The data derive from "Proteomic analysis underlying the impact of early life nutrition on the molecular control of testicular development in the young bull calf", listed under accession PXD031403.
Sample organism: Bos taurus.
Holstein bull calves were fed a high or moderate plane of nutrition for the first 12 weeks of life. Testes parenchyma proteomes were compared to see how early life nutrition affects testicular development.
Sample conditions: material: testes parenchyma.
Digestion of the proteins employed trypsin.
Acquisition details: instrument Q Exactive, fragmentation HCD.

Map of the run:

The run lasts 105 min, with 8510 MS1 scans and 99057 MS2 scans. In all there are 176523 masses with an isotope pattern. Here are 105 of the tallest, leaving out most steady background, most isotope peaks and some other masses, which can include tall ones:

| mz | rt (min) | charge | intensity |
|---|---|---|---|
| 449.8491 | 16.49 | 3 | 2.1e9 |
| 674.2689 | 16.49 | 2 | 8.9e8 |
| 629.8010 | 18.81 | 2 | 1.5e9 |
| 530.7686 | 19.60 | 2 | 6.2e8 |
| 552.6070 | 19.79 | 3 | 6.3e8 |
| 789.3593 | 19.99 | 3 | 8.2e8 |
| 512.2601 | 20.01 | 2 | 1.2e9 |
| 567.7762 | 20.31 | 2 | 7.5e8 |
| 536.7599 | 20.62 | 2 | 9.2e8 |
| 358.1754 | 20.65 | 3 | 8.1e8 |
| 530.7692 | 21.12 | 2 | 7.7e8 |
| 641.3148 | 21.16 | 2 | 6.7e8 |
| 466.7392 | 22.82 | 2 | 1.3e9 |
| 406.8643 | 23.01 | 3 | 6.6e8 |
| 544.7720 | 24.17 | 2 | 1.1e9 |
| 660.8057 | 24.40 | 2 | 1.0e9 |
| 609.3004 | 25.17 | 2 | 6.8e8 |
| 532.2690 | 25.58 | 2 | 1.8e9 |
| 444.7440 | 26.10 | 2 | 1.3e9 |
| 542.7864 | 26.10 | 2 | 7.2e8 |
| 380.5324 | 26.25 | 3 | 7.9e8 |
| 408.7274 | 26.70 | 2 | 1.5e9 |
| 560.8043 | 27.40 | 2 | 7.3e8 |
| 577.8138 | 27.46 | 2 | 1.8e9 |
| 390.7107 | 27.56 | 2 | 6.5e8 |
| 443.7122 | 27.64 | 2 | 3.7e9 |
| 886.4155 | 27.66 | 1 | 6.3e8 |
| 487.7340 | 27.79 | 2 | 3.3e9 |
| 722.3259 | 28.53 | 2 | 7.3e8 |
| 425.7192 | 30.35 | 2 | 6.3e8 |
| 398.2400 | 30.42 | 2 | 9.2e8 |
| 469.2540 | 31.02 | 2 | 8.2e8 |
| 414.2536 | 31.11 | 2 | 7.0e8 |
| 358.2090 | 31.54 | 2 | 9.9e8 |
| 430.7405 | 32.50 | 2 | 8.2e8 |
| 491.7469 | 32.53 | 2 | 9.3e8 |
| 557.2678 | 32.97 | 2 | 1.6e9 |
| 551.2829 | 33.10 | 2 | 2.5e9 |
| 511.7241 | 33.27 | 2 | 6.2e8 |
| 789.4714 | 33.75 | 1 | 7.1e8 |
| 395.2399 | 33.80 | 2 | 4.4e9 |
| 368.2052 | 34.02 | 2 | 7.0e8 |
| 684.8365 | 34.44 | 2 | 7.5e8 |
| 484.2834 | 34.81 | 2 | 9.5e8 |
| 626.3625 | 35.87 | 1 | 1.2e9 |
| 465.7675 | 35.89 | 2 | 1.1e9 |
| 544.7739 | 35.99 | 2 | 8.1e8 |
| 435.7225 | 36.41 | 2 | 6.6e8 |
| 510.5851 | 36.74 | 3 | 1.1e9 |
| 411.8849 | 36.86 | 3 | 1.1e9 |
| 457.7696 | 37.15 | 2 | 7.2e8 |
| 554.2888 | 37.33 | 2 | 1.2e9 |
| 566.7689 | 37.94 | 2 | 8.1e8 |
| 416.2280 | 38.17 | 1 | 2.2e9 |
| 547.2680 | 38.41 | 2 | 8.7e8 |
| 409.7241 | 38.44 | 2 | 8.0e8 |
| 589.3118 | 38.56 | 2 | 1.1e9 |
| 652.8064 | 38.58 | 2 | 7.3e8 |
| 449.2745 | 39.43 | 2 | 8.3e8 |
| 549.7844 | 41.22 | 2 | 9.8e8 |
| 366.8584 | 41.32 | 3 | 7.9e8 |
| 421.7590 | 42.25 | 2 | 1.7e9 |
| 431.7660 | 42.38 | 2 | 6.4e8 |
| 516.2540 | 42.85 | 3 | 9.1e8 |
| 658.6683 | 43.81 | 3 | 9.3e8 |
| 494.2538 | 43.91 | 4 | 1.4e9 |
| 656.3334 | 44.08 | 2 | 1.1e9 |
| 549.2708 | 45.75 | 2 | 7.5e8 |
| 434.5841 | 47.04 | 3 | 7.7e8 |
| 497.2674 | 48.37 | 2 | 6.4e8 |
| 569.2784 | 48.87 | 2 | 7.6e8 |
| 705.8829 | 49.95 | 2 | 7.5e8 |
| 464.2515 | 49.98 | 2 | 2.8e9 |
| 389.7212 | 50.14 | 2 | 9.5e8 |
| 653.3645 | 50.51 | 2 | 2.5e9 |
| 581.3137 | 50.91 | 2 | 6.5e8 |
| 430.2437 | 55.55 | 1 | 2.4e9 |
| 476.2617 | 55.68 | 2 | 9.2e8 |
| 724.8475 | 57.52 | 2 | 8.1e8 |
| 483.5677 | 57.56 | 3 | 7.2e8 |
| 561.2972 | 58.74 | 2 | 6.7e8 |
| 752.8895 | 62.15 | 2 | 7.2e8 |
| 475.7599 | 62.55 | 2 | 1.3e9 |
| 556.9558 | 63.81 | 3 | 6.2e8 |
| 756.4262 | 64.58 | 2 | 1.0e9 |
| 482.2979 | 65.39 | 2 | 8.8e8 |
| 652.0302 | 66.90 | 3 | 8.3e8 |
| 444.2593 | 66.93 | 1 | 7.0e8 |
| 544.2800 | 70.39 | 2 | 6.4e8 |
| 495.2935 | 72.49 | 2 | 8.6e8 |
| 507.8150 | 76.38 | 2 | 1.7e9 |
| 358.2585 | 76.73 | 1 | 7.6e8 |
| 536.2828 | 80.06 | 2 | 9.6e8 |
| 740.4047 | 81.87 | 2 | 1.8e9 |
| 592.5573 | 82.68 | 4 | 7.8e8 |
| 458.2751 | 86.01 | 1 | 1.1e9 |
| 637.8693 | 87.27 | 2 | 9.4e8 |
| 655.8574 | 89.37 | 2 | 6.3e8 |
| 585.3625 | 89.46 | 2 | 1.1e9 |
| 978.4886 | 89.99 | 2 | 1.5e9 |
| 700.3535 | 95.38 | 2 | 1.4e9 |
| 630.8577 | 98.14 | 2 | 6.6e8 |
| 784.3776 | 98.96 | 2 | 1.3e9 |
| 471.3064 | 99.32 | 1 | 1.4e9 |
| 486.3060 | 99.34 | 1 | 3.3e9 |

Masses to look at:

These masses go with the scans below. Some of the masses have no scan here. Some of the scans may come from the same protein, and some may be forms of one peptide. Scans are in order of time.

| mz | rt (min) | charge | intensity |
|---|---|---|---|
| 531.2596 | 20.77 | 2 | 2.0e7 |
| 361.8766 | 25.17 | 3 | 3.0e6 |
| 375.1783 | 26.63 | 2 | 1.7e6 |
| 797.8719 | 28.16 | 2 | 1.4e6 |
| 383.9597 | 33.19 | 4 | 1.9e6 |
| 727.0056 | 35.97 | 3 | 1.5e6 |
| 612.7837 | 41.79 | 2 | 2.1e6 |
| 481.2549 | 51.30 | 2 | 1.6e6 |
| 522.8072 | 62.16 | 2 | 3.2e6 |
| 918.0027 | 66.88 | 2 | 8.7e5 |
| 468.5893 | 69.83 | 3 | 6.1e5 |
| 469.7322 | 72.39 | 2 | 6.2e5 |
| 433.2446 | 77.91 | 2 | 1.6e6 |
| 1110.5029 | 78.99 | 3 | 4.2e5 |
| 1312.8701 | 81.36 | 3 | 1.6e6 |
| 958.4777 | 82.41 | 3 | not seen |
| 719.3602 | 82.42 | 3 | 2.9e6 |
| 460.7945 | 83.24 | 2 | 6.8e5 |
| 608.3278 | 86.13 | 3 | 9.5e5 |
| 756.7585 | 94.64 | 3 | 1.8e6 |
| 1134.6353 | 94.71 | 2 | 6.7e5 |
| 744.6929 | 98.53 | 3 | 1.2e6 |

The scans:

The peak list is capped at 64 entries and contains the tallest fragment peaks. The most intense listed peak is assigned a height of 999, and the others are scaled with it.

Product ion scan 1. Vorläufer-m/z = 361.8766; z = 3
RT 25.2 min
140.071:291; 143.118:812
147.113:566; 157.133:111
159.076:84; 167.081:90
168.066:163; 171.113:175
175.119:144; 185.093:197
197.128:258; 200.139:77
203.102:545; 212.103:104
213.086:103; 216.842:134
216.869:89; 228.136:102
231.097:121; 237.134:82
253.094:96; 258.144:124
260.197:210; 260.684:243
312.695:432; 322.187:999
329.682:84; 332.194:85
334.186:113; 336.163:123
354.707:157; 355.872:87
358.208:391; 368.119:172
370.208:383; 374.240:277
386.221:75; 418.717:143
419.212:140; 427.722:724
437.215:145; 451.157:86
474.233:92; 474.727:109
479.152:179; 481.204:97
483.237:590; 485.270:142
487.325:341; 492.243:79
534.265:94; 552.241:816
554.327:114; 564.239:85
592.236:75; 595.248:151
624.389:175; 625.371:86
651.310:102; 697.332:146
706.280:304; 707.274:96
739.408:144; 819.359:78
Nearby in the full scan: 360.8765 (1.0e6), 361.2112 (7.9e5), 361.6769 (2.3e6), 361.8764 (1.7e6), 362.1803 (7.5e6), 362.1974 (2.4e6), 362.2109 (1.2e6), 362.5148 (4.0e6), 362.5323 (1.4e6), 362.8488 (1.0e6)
Peaks accounted for: 147.11 y1 | 358.21 y3 | 329.68 y5++ | 386.22 y6++ | 354.71 b6-H2O++ | 355.87 p-H2O+++
Top candidate: QLALK[Carbamidomethyl]DPNK (speculative, 35%)

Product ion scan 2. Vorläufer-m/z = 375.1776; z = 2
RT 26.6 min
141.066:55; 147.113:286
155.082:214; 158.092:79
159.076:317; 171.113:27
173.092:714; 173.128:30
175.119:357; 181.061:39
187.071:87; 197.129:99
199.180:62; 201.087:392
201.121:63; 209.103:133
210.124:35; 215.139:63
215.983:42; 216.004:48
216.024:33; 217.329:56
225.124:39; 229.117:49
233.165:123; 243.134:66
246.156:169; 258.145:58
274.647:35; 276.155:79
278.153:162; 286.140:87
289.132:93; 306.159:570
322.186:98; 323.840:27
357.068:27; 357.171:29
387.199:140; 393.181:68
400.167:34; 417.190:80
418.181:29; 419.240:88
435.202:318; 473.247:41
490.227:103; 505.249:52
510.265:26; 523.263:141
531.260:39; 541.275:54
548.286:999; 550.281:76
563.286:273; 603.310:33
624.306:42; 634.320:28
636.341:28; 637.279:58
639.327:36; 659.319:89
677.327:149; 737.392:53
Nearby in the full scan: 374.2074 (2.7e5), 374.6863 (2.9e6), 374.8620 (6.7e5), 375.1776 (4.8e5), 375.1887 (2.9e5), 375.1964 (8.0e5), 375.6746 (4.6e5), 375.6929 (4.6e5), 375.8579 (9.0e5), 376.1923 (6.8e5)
Peaks accounted for: 147.11 y1 | 278.15 y2 | 393.18 y3 | 563.29 y5 | 634.32 y6 | 187.07 b2 | 357.17 b4 | 159.08 a2
Top candidate: DAGLDMK (firm, 98%)

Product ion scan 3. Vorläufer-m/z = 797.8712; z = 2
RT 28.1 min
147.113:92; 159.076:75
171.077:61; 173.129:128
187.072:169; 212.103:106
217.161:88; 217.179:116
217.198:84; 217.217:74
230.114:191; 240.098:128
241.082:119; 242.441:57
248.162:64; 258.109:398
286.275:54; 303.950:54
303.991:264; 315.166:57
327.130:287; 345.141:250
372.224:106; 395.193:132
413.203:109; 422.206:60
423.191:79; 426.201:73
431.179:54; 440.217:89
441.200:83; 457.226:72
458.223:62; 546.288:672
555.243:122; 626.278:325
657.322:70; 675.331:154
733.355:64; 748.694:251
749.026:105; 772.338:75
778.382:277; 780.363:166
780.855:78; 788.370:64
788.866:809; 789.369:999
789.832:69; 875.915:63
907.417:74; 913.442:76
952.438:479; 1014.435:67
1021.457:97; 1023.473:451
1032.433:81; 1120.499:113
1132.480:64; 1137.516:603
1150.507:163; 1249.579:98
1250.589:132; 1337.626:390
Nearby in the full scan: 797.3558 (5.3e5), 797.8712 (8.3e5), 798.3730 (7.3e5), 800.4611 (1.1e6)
Peaks accounted for: 147.11 y1 | 248.16 y2 | 546.29 y5 | 675.33 y6 | 789.37 y7 | 395.19 y7++ | 952.44 y8 | 1023.47 y9 | 1137.52 y10 | 1250.59 y11 | 1337.63 y12 | 258.11 b2 | 345.14 b3 | 458.22 b4 | 657.32 y6-H2O | 772.34 y7-NH3 | 1120.50 y10-NH3 | 240.10 b2-H2O | 241.08 b2-NH3 | 327.13 b3-H2O | 440.22 b4-H2O | 441.20 b4-NH3 | 555.24 b5-NH3 | 626.28 b6-NH3 | 1032.43 b9-NH3 | 230.11 a2 | 788.87 p-H2O++ | 212.10 int(PN) | 315.17 int(SIN)
Top candidate: QESINAYNEPNSTK (firm, 99%)

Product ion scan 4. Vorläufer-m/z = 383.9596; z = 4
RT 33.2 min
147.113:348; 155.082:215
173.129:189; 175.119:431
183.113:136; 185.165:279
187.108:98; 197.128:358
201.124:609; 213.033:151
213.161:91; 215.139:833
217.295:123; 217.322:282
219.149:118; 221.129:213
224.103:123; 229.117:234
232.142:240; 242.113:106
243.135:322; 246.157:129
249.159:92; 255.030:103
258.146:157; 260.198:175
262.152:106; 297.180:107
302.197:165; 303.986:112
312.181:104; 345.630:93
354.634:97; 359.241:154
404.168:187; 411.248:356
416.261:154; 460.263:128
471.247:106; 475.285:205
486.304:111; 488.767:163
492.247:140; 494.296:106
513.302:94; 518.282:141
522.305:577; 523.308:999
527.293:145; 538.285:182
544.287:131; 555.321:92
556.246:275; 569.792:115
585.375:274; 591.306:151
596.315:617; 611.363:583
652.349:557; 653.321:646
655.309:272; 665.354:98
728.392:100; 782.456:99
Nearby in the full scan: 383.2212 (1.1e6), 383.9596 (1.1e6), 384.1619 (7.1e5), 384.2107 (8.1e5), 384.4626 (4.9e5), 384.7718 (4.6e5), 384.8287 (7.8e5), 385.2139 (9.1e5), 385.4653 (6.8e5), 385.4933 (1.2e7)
Peaks accounted for: 147.11 y1 | 475.29 y4 | 782.46 y7 | 460.26 y8++ | 488.77 y9++ | 596.32 y11++ | 229.12 b2 | 258.15 y2-NH3 | 544.29 y10-NH3++ | 201.12 a2
Top candidate: VEISQGHGHISLQK (firm, 99%)

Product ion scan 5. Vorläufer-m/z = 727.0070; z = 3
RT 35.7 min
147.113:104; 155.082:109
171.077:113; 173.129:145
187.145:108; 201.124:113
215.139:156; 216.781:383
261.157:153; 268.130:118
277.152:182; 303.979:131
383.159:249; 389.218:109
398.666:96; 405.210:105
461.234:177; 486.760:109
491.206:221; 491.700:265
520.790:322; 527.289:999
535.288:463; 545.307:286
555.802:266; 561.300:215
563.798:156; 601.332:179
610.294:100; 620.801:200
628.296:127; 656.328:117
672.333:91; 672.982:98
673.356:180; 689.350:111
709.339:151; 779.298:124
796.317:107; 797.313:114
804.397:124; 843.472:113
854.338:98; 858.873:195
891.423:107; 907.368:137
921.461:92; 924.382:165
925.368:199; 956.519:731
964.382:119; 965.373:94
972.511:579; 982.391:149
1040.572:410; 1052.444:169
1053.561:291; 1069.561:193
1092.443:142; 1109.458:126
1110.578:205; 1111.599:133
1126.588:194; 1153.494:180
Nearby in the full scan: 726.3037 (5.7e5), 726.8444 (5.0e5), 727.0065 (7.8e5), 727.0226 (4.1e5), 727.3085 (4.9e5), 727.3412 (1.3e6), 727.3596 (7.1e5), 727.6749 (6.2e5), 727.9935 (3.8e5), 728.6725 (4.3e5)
Peaks accounted for: -
Top candidate: unidentified

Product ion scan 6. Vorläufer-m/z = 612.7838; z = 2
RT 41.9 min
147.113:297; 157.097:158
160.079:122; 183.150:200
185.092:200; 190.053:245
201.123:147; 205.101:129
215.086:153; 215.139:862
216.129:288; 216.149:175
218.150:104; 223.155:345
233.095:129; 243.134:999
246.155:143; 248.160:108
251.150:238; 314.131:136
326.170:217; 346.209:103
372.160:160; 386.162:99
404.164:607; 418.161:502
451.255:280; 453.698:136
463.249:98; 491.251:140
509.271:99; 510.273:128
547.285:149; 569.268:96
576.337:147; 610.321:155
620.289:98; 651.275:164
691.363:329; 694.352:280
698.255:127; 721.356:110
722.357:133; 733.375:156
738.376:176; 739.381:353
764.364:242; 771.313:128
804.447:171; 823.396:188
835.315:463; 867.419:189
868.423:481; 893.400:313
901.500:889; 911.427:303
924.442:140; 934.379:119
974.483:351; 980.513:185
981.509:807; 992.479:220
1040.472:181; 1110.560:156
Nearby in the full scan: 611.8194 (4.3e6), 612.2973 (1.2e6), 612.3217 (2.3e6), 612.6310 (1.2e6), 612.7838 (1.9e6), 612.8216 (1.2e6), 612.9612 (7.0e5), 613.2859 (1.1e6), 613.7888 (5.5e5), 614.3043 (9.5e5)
Peaks accounted for: 147.11 y1 | 651.28 y5 | 764.36 y6 | 911.43 y7 | 1040.47 y8 | 569.27 y9++ | 185.09 b2 | 314.13 b3 | 157.10 a2
Top candidate: SPEFLENTC[Carbamidomethyl]K (good, 90%)
Likely interfering peptide: LELEQTYQAK/2 at m/z 611.82, with 218.15 y2 | 243.13 b2 | 346.21 y3 | 509.27 y4 | 610.32 y5 | 738.38 y6 | 867.42 y7

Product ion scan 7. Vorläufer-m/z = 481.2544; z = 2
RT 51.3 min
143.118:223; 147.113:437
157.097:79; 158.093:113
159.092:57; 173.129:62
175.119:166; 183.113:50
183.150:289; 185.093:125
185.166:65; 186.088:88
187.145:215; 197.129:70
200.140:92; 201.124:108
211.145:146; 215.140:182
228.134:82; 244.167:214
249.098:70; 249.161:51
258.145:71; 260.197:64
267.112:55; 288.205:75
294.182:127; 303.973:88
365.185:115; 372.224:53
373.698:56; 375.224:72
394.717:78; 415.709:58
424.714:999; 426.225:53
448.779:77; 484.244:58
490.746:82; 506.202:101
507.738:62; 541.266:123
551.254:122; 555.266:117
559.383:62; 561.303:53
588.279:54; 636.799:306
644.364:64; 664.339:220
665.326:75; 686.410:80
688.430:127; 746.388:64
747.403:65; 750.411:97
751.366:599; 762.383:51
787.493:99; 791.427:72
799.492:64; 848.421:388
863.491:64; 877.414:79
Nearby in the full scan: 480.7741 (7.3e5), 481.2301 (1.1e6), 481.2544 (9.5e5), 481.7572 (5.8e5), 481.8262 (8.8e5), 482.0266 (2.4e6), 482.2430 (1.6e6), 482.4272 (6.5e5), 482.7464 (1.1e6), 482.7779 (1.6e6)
Peaks accounted for: 147.11 y1 | 365.19 y3 | 551.25 y5 | 664.34 y6 | 751.37 y7 | 848.42 y8 | 424.71 y8++ | 211.15 b2 | 415.71 y8-H2O++ | 183.15 a2 | 157.10 int(PS-CO) | 173.13 int(SL-CO) | 183.11 int(SL-H2O) | 185.09 int(PS) | 201.12 int(SL) | 484.24 int(PSLAD)
Top candidate: IPSLADSMK (firm, 99%)

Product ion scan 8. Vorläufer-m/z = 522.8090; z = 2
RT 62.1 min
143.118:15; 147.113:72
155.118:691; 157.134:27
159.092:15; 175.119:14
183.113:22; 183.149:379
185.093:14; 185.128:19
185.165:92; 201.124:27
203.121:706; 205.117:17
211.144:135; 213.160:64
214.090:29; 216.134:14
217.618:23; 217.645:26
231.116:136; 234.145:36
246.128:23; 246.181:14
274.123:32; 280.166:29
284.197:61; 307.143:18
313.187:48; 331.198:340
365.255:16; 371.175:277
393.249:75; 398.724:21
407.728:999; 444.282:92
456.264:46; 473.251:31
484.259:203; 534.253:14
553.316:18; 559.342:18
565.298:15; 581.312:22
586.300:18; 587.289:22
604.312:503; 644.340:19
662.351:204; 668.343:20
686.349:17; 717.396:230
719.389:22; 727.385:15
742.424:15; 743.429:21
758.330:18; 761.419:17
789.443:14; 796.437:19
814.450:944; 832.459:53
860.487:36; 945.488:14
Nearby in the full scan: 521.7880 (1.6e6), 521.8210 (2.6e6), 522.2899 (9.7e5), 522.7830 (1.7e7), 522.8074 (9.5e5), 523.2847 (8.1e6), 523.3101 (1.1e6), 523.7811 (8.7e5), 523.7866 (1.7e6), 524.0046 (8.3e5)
Peaks accounted for: 147.11 y1 | 234.15 y2 | 565.30 y5 | 662.35 y6 | 761.42 y7 | 832.46 y8 | 213.16 b2 | 284.20 b3 | 216.13 y2-H2O | 644.34 y6-H2O | 814.45 y8-H2O | 407.73 y8-H2O++ | 365.26 b4-H2O | 185.17 a2
Top candidate: IVAVPPFSSK (firm, 99%)
Likely interfering peptide: VMPIC[Carbamidomethyl]LPSK/2 at m/z 522.78, with 231.12 b2 | 331.20 y3 | 444.28 y4 | 604.31 y5 | 717.40 y6 | 945.49 y8

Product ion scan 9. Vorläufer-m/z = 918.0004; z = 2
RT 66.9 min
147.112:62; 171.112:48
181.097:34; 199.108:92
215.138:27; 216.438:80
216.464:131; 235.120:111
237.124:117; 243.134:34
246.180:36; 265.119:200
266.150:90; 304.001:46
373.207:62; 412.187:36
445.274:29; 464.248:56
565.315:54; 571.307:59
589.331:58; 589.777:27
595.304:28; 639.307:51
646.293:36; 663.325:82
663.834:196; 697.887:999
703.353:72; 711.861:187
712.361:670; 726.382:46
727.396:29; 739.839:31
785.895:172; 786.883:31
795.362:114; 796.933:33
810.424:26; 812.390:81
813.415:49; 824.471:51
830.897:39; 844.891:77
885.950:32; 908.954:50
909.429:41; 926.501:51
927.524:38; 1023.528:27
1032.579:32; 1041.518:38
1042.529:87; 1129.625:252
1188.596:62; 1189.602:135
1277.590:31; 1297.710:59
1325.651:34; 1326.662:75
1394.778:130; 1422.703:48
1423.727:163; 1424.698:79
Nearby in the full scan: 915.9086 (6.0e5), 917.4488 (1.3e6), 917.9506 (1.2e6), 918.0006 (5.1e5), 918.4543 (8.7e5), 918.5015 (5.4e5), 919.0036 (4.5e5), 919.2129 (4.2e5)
Peaks accounted for: 147.11 y1 | 373.21 y3 | 571.31 y5 | 1032.58 y10 | 1129.63 y11 | 565.32 y11++ | 1297.71 y13 | 1394.78 y14 | 697.89 y14++ | 796.93 y16++ | 243.13 b2 | 215.14 a2 | 266.15 int(PPA) | 464.25 int(PTPPA)
Top candidate: ELPTPPAPPPAPVPTPEK (good, 90%)

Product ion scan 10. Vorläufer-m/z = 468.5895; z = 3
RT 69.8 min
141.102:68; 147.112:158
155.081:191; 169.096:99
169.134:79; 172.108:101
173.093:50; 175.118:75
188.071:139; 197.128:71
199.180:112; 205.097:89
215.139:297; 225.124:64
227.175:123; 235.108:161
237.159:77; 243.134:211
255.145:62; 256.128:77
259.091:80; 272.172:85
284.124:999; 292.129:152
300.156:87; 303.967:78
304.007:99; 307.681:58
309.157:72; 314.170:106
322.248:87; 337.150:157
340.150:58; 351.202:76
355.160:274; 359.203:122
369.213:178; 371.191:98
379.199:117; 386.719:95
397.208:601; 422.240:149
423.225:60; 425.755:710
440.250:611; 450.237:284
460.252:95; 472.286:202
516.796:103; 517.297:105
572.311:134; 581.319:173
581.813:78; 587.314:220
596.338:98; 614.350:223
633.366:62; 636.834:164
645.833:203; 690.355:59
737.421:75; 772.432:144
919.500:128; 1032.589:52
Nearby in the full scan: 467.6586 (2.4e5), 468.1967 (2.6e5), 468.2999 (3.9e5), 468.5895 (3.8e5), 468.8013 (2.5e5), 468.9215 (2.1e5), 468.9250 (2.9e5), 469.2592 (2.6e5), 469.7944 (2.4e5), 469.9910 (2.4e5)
Peaks accounted for: 175.12 y1 | 272.17 y2 | 359.20 y3 | 472.29 y4 | 587.31 y5 | 772.43 y6 | 386.72 y6++ | 919.50 y7 | 460.25 y7++ | 1032.59 y8 | 516.80 y8++ | 581.32 y9++ | 645.83 y10++ | 243.13 b2 | 255.15 y2-NH3 | 572.31 y9-H2O++ | 636.83 y10-H2O++ | 225.12 b2-H2O | 215.14 a2 | 517.30 y8++ iso1
Top candidate: IEELFK[Carbamidomethyl]DLSPR (good, 90%)

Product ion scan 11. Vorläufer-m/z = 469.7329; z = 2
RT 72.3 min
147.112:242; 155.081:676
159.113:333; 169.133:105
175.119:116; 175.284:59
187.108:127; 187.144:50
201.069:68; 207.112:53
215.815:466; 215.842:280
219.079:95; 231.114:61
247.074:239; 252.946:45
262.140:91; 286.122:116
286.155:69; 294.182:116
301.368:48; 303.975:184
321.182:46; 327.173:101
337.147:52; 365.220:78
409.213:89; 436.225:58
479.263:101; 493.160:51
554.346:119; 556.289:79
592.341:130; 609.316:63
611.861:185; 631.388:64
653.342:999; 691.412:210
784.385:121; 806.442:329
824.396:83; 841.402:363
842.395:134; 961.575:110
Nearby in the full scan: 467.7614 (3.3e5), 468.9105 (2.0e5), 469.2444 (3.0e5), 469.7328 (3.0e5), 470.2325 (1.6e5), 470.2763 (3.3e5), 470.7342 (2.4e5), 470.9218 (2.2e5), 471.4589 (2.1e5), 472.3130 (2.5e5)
Peaks accounted for: 175.12 y1 | 556.29 y4 | 653.34 y5 | 327.17 y5++ | 784.39 y6 | 841.40 y7 | 155.08 b2 | 286.12 b3
Top candidate: PGMPFSFR (firm, 99%)

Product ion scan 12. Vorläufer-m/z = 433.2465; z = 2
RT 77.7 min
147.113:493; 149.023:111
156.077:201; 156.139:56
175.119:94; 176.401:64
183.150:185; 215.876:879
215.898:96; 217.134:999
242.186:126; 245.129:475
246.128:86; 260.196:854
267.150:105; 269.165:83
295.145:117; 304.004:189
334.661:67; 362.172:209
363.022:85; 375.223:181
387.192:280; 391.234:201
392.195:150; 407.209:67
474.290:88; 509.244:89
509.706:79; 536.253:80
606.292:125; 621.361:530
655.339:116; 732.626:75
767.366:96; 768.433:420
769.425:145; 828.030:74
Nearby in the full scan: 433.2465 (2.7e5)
Peaks accounted for: 147.11 y1 | 260.20 y2 | 375.22 y3 | 474.29 y4 | 621.36 y5 | 768.43 y6 | 245.13 b2 | 392.20 b3 | 606.29 b5 | 242.19 y2-H2O | 217.13 a2 | 267.15 int(FF-CO) | 295.15 int(FF) | 362.17 int(FVD)
Top candidate: PFFVDLK (firm, 99%)

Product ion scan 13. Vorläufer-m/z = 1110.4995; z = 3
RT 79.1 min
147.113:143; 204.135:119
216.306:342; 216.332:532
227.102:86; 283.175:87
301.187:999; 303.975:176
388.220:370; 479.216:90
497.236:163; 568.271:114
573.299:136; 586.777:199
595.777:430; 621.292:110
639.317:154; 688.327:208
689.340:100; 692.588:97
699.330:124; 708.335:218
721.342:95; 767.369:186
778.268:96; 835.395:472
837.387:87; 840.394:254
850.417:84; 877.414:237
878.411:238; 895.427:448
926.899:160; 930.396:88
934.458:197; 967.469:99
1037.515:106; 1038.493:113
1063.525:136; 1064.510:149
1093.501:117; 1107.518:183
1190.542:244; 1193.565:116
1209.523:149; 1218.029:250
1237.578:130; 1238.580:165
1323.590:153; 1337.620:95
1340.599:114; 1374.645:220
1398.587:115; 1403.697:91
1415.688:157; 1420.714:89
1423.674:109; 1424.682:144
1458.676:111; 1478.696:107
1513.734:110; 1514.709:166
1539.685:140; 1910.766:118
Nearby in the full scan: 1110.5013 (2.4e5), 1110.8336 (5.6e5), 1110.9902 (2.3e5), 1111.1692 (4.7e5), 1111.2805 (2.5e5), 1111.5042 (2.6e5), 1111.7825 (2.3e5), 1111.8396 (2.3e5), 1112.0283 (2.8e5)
Peaks accounted for: 147.11 y1 | 204.14 y2 | 301.19 y3 | 388.22 y4 | 573.30 y6 | 688.33 y7 | 835.40 y8 | 934.46 y9 | 1323.59 y12 | 926.90 y17++ | 1218.03 y24++ | 497.24 b6 | 568.27 b7 | 767.37 b9 | 895.43 b11 | 283.18 y3-H2O | 1209.52 y24-NH3++ | 877.41 b11-H2O | 227.10 int(PE) | 878.41 b11-H2O iso1
Top candidate: GGPEGVAAQGAPSVGNAGPTDSEMEEVFDNASPGK (firm, 99%)

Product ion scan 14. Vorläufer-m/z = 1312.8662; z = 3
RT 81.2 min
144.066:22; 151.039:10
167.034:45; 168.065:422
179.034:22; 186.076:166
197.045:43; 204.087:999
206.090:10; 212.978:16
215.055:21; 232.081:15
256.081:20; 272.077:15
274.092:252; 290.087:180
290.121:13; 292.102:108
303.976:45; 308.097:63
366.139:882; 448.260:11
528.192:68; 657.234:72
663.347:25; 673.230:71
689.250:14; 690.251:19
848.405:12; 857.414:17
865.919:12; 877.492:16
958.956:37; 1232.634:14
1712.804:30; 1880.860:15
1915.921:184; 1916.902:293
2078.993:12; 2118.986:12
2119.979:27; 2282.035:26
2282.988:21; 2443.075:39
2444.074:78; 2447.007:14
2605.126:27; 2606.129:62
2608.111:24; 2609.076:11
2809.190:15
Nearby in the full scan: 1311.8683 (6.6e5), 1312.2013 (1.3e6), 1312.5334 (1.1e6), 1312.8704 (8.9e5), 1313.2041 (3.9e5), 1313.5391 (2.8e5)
Peaks accounted for: 448.26 y4 | 663.35 y6 | 877.49 y8 | 144.07 HexNAc fragment oxonium | 168.07 HexNAc-2H2O oxonium | 186.08 HexNAc-H2O oxonium | 204.09 HexNAc oxonium | 274.09 NeuAc-H2O oxonium | 292.10 NeuAc oxonium | 366.14 HexHexNAc oxonium | 528.19 Hex2HexNAc oxonium | 657.23 HexHexNAcNeuAc oxonium | 1712.80 Y0 | 1915.92 Y1 | 2118.99 Y2 | 2443.08 Y4 | 2605.13 Y5 | 2119.98 Y2 iso1 | 2444.07 Y4 iso1 | 2606.13 Y5 iso1
Top candidate: SNYELNDTLSQMGIK plus an N-glycan near 2222 Da; its composition is open, taking the precursor as the M+2 isotope peak (good, 90%)

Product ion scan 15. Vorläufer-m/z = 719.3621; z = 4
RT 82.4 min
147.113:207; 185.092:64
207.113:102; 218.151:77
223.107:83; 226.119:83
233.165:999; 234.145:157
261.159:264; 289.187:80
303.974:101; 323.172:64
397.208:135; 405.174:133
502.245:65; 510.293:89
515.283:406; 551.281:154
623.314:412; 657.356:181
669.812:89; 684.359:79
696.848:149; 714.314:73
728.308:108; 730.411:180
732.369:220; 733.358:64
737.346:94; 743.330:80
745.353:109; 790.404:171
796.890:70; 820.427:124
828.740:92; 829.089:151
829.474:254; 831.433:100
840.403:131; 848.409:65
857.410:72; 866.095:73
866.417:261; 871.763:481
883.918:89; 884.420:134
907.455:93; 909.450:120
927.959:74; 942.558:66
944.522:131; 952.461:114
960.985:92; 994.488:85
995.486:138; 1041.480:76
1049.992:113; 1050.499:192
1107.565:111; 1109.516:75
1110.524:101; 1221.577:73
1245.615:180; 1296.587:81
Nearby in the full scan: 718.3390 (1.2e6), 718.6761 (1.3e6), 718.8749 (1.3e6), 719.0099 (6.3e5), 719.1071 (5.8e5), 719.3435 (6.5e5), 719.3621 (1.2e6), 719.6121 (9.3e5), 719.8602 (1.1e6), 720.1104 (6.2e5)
Peaks accounted for: 147.11 y1 | 218.15 y2 | 289.19 y3 | 515.28 y5 | 1245.62 y11 | 623.31 y11++ | 696.85 y12++ | 796.89 y14++ | 840.40 y15++ | 883.92 y16++ | 790.40 y21+++ | 828.74 y22+++ | 871.76 y23+++ | 909.45 y24+++ | 261.16 b2 | 732.37 b6 | 831.43 b7 | 944.52 b8 | 1107.57 b9 | 233.17 a2 | 884.42 y16++ iso1
Top candidate: FIEDARVLYSSEAFPTNFRDPEAAK picked at isotope +1 (firm, 99%)

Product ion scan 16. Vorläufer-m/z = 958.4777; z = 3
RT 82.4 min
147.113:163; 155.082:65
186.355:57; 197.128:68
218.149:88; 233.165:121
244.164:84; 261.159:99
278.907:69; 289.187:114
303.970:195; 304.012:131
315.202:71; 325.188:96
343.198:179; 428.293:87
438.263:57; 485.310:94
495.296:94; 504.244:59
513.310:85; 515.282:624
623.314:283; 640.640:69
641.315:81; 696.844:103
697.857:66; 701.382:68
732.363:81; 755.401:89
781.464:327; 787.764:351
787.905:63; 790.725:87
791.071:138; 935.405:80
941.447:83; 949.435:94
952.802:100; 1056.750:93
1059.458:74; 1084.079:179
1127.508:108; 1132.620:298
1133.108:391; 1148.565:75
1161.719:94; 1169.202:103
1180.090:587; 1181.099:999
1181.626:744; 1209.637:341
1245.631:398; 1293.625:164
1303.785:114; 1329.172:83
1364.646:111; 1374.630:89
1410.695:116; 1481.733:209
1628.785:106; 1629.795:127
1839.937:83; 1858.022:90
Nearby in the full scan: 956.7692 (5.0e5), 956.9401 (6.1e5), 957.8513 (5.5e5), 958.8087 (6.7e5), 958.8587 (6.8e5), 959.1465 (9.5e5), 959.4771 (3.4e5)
Peaks accounted for: 147.11 y1 | 218.15 y2 | 289.19 y3 | 515.28 y5 | 1148.57 y10 | 1245.63 y11 | 623.31 y11++ | 696.84 y12++ | 261.16 b2 | 732.36 b6 | 641.32 b11++ | 1410.70 b12 | 1481.73 b13 | 1628.79 b14 | 1180.09 b20++ | 233.17 a2 | 952.80 p-NH3+++ | 1629.80 b14 iso1
Top candidate: FIEDARVLYSSEAFPTNFRDPEAAK (good, 90%)

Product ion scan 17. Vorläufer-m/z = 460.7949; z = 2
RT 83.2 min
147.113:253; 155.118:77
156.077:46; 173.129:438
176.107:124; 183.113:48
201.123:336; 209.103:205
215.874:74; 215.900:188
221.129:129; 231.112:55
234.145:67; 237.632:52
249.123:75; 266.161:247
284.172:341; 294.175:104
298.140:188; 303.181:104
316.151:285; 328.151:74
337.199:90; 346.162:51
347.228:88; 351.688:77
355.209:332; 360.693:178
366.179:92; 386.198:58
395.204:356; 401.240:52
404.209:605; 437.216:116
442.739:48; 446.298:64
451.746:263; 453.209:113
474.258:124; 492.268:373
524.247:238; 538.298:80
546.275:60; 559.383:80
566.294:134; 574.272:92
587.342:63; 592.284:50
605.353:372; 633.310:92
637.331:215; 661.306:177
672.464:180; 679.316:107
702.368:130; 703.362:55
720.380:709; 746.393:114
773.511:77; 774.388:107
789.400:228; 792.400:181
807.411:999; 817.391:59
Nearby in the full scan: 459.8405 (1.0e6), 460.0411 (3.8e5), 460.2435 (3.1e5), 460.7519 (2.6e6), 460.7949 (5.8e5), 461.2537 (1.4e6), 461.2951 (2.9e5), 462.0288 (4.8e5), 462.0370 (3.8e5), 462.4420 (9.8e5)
Peaks accounted for: 147.11 y1 | 234.15 y2 | 347.23 y3 | 446.30 y4 | 559.38 y5 | 672.46 y6 | 773.51 y7 | 249.12 b2 | 231.11 b2-H2O | 221.13 a2
Top candidate: FTILVLSK (good, 90%)

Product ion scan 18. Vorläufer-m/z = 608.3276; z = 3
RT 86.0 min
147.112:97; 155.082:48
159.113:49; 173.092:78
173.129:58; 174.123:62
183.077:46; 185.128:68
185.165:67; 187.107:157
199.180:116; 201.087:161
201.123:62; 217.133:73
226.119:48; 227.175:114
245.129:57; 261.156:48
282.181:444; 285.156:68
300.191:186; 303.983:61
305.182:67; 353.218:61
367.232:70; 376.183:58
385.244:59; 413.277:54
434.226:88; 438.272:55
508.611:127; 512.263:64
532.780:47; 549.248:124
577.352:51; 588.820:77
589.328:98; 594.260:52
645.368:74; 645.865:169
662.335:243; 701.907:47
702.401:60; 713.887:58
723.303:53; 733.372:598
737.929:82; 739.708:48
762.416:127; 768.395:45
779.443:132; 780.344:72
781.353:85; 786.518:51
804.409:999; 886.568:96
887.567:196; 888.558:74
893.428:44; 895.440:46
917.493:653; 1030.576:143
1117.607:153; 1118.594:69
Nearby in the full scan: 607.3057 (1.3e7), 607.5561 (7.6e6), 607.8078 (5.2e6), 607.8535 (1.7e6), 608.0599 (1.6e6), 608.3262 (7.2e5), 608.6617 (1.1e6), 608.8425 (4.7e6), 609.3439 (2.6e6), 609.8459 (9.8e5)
Peaks accounted for: 147.11 y1 | 713.89 y12++ | 762.42 y13++ | 508.61 y13+++ | 201.09 b2 | 183.08 b2-H2O | 173.09 a2
Top candidate: EAVPFEGVQDLHIQIK (good, 90%)
Likely interfering peptide: VSILAAIDEASK/2 at m/z 608.84, with 187.11 b2 | 300.19 b3 | 305.18 y3 | 413.28 b4 | 434.23 y4 | 549.25 y5 | 662.34 y6 | 733.37 y7 | 804.41 y8 | 917.49 y9 | 1030.58 y10 | 1117.61 y11

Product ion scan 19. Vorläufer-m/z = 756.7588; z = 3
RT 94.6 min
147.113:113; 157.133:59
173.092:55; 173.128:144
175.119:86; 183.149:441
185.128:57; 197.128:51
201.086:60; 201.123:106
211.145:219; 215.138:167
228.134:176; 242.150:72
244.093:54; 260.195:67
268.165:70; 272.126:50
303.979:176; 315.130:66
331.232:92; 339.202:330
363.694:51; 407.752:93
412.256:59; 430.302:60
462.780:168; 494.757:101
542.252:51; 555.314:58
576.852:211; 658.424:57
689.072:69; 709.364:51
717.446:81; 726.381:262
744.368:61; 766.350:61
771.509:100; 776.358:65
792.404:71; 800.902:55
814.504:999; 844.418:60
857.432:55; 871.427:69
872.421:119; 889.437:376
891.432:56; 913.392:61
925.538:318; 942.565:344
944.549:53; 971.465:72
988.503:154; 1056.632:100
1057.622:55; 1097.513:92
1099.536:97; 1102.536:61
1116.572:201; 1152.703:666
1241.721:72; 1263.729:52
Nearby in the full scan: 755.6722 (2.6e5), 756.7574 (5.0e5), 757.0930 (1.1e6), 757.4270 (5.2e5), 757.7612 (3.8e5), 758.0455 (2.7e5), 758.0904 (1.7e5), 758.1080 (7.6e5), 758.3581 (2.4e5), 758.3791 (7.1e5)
Peaks accounted for: 147.11 y1 | 260.20 y2 | 331.23 y3 | 430.30 y4 | 717.45 y7 | 814.50 y8 | 407.75 y8++ | 942.57 y9 | 1152.70 y11 | 576.85 y11++ | 412.26 b4 | 726.38 b7 | 889.44 b8 | 988.50 b9 | 1116.57 b10 | 925.54 y9-NH3 | 462.78 y9-H2O++ | 1263.73 y12-NH3 | 709.36 b7-NH3 | 871.43 b8-H2O | 872.42 b8-NH3 | 971.47 b9-NH3 | 1099.54 b10-NH3 | 157.13 int(AL-CO) | 173.09 int(EA-CO) | 173.13 int(SL-CO) | 183.15 int(PI-CO) | 185.13 int(AL) | 201.09 int(EA) | 201.12 int(SL) | 211.15 int(PI) | 228.13 int(VQ) | 242.15 int(LQ) | 244.09 int(NE) | 272.13 int(PSS) | 315.13 int(NEA) | 339.20 int(QPI) | 555.31 int(PSSLVA)
Top candidate: IGLQNEAYVQPIQPSSLVALK (firm, 99%)

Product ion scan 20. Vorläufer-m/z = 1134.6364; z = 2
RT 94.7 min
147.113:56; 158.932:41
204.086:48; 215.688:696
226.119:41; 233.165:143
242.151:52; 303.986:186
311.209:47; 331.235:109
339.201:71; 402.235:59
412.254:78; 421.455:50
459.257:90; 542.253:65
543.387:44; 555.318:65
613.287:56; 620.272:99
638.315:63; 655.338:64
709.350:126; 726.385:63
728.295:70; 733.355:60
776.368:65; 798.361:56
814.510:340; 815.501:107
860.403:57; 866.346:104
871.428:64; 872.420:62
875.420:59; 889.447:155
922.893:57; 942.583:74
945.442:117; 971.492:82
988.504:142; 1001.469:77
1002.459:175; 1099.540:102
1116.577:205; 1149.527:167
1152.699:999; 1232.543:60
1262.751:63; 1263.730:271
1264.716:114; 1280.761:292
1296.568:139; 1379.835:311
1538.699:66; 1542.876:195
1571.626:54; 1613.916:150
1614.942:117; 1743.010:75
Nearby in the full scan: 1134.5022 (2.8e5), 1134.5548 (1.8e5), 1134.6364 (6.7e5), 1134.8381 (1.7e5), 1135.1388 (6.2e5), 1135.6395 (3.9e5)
Same neutral mass as scan 19, in a different charge state and at about the same time. The peaks in common include that scan's b7, b8, b9, b10, y1, y3, y8 and y11.
Peaks accounted for: 147.11 y1 | 331.24 y3 | 543.39 y5 | 814.51 y8 | 1152.70 y11 | 1280.76 y12 | 1379.84 y13 | 1542.88 y14 | 1613.92 y15 | 412.25 b4 | 655.34 b6 | 726.39 b7 | 889.45 b8 | 988.50 b9 | 1116.58 b10 | 1262.75 y12-H2O | 1263.73 y12-NH3 | 638.32 b6-NH3 | 709.35 b7-NH3 | 871.43 b8-H2O | 872.42 b8-NH3 | 971.49 b9-NH3 | 1099.54 b10-NH3 | 226.12 int(QP) | 242.15 int(LQ) | 339.20 int(QPI) | 555.32 int(PSSLVA)
Top candidate: IGLQNEAYVQPIQPSSLVALK (firm, 99%)

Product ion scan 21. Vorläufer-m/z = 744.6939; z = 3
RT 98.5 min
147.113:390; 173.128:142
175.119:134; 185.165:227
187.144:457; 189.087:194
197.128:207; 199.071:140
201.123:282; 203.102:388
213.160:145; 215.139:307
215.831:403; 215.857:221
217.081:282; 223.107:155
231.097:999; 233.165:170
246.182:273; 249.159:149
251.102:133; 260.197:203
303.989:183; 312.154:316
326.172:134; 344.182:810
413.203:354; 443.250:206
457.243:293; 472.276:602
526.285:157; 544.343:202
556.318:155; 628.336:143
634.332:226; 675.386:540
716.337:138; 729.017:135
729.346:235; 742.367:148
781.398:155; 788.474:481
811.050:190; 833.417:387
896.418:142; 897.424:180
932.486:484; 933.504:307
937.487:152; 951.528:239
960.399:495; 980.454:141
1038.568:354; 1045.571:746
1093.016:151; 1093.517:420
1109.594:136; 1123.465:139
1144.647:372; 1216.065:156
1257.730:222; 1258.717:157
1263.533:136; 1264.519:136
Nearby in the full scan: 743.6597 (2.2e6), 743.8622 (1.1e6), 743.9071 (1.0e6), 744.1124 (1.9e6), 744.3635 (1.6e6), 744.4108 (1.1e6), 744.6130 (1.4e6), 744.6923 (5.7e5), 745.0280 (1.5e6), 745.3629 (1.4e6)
Peaks accounted for: 147.11 y1 | 260.20 y2 | 187.14 y3++ | 544.34 y5 | 675.39 y6 | 788.47 y7 | 951.53 y8 | 1038.57 y9 | 1109.59 y10 | 716.34 b7 | 960.40 b9 | 1123.47 b10 | 1263.53 b12-H2O | 1264.52 b12-NH3
Top candidate: PAFGTNQEDYASYIMNGIIK (firm, 99%)

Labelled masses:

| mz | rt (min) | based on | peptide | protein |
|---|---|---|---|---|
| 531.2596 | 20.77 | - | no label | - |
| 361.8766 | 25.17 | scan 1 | QLALK[Carbamidomethyl]DPNK (only a guess) | SERPINA3-4 (or a close relative), if the peptide is right |
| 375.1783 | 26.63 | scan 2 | DAGLDMK | Complement C3 (E1B805) |
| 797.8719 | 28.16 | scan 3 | QESINAYNEPNSTK | SMARCA5 |
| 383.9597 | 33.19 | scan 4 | VEISQGHGHISLQK | Complement C3 (E1B805) |
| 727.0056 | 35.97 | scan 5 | no label | - |
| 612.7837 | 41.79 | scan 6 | SPEFLENTC[Carbamidomethyl]K | Complement C3 (E1B805) |
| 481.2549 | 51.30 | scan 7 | IPSLADSMK | Complement C3 (E1B805) |
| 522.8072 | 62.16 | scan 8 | IVAVPPFSSK | Complement C3 (E1B805) |
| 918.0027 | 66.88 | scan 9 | ELPTPPAPPPAPVPTPEK | PRRC2A |
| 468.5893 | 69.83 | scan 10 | IEELFK[Carbamidomethyl]DLSPR | SERPINA3-4 (or a close relative) |
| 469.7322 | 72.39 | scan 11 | PGMPFSFR | Complement C3 (E1B805) |
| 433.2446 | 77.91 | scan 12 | PFFVDLK | Complement C3 (E1B805) |
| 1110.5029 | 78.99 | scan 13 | GGPEGVAAQGAPSVGNAGPTDSEMEEVFDNASPGK | SMARCA5 |
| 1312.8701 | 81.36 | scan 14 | SNYELNDTLSQMGIK, glycosylated (about 2222 Da of glycan, composition uncertain), taking the precursor as the M+2 isotope peak | SERPINA3-4 (or a close relative) |
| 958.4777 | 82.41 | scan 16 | FIEDARVLYSSEAFPTNFRDPEAAK | SERPINA3-4 (or a close relative) |
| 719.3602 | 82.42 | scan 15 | FIEDARVLYSSEAFPTNFRDPEAAK picked at isotope +1 | SERPINA3-4 (or a close relative) |
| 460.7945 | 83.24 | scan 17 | FTILVLSK | Complement C3 (E1B805) |
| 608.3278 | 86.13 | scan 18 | EAVPFEGVQDLHIQIK | Complement C3 (E1B805) |
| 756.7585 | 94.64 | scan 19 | IGLQNEAYVQPIQPSSLVALK | Complement C3 (E1B805) |
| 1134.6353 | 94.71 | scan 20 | IGLQNEAYVQPIQPSSLVALK | Complement C3 (E1B805) |
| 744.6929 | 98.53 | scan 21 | PAFGTNQEDYASYIMNGIIK | NSF |

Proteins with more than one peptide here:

- Scans 2, 4, 6, 7, 8, 11, 12, 17, 18, 19 and 20: 10 peptides of Complement C3 (LOC528040, E1B805). These scans cover residues 295-308, 368-375, 488-495, 563-583, 640-646, 831-837, 887-896, 1159-1167, 1286-1301 and 1353-1362 of its 1662 residues.
- Scans 3 and 13: 2 peptides of SWI/SNF related, matrix associated, actin dependent regulator of chromatin, subfamily a, member 5 (SMARCA5, A0A3Q1M384). These scans cover residues 35-69 and 539-552 of its 1052 residues.
- Scans 10, 14, 15 and 16: 3 peptides of Serpin A3-4 (SERPINA3-4, A2I7N0). These scans cover residues 147-171, 186-196 and 313-327 of its 411 residues. Each could also come from a close relative. Scan 1 may belong here too.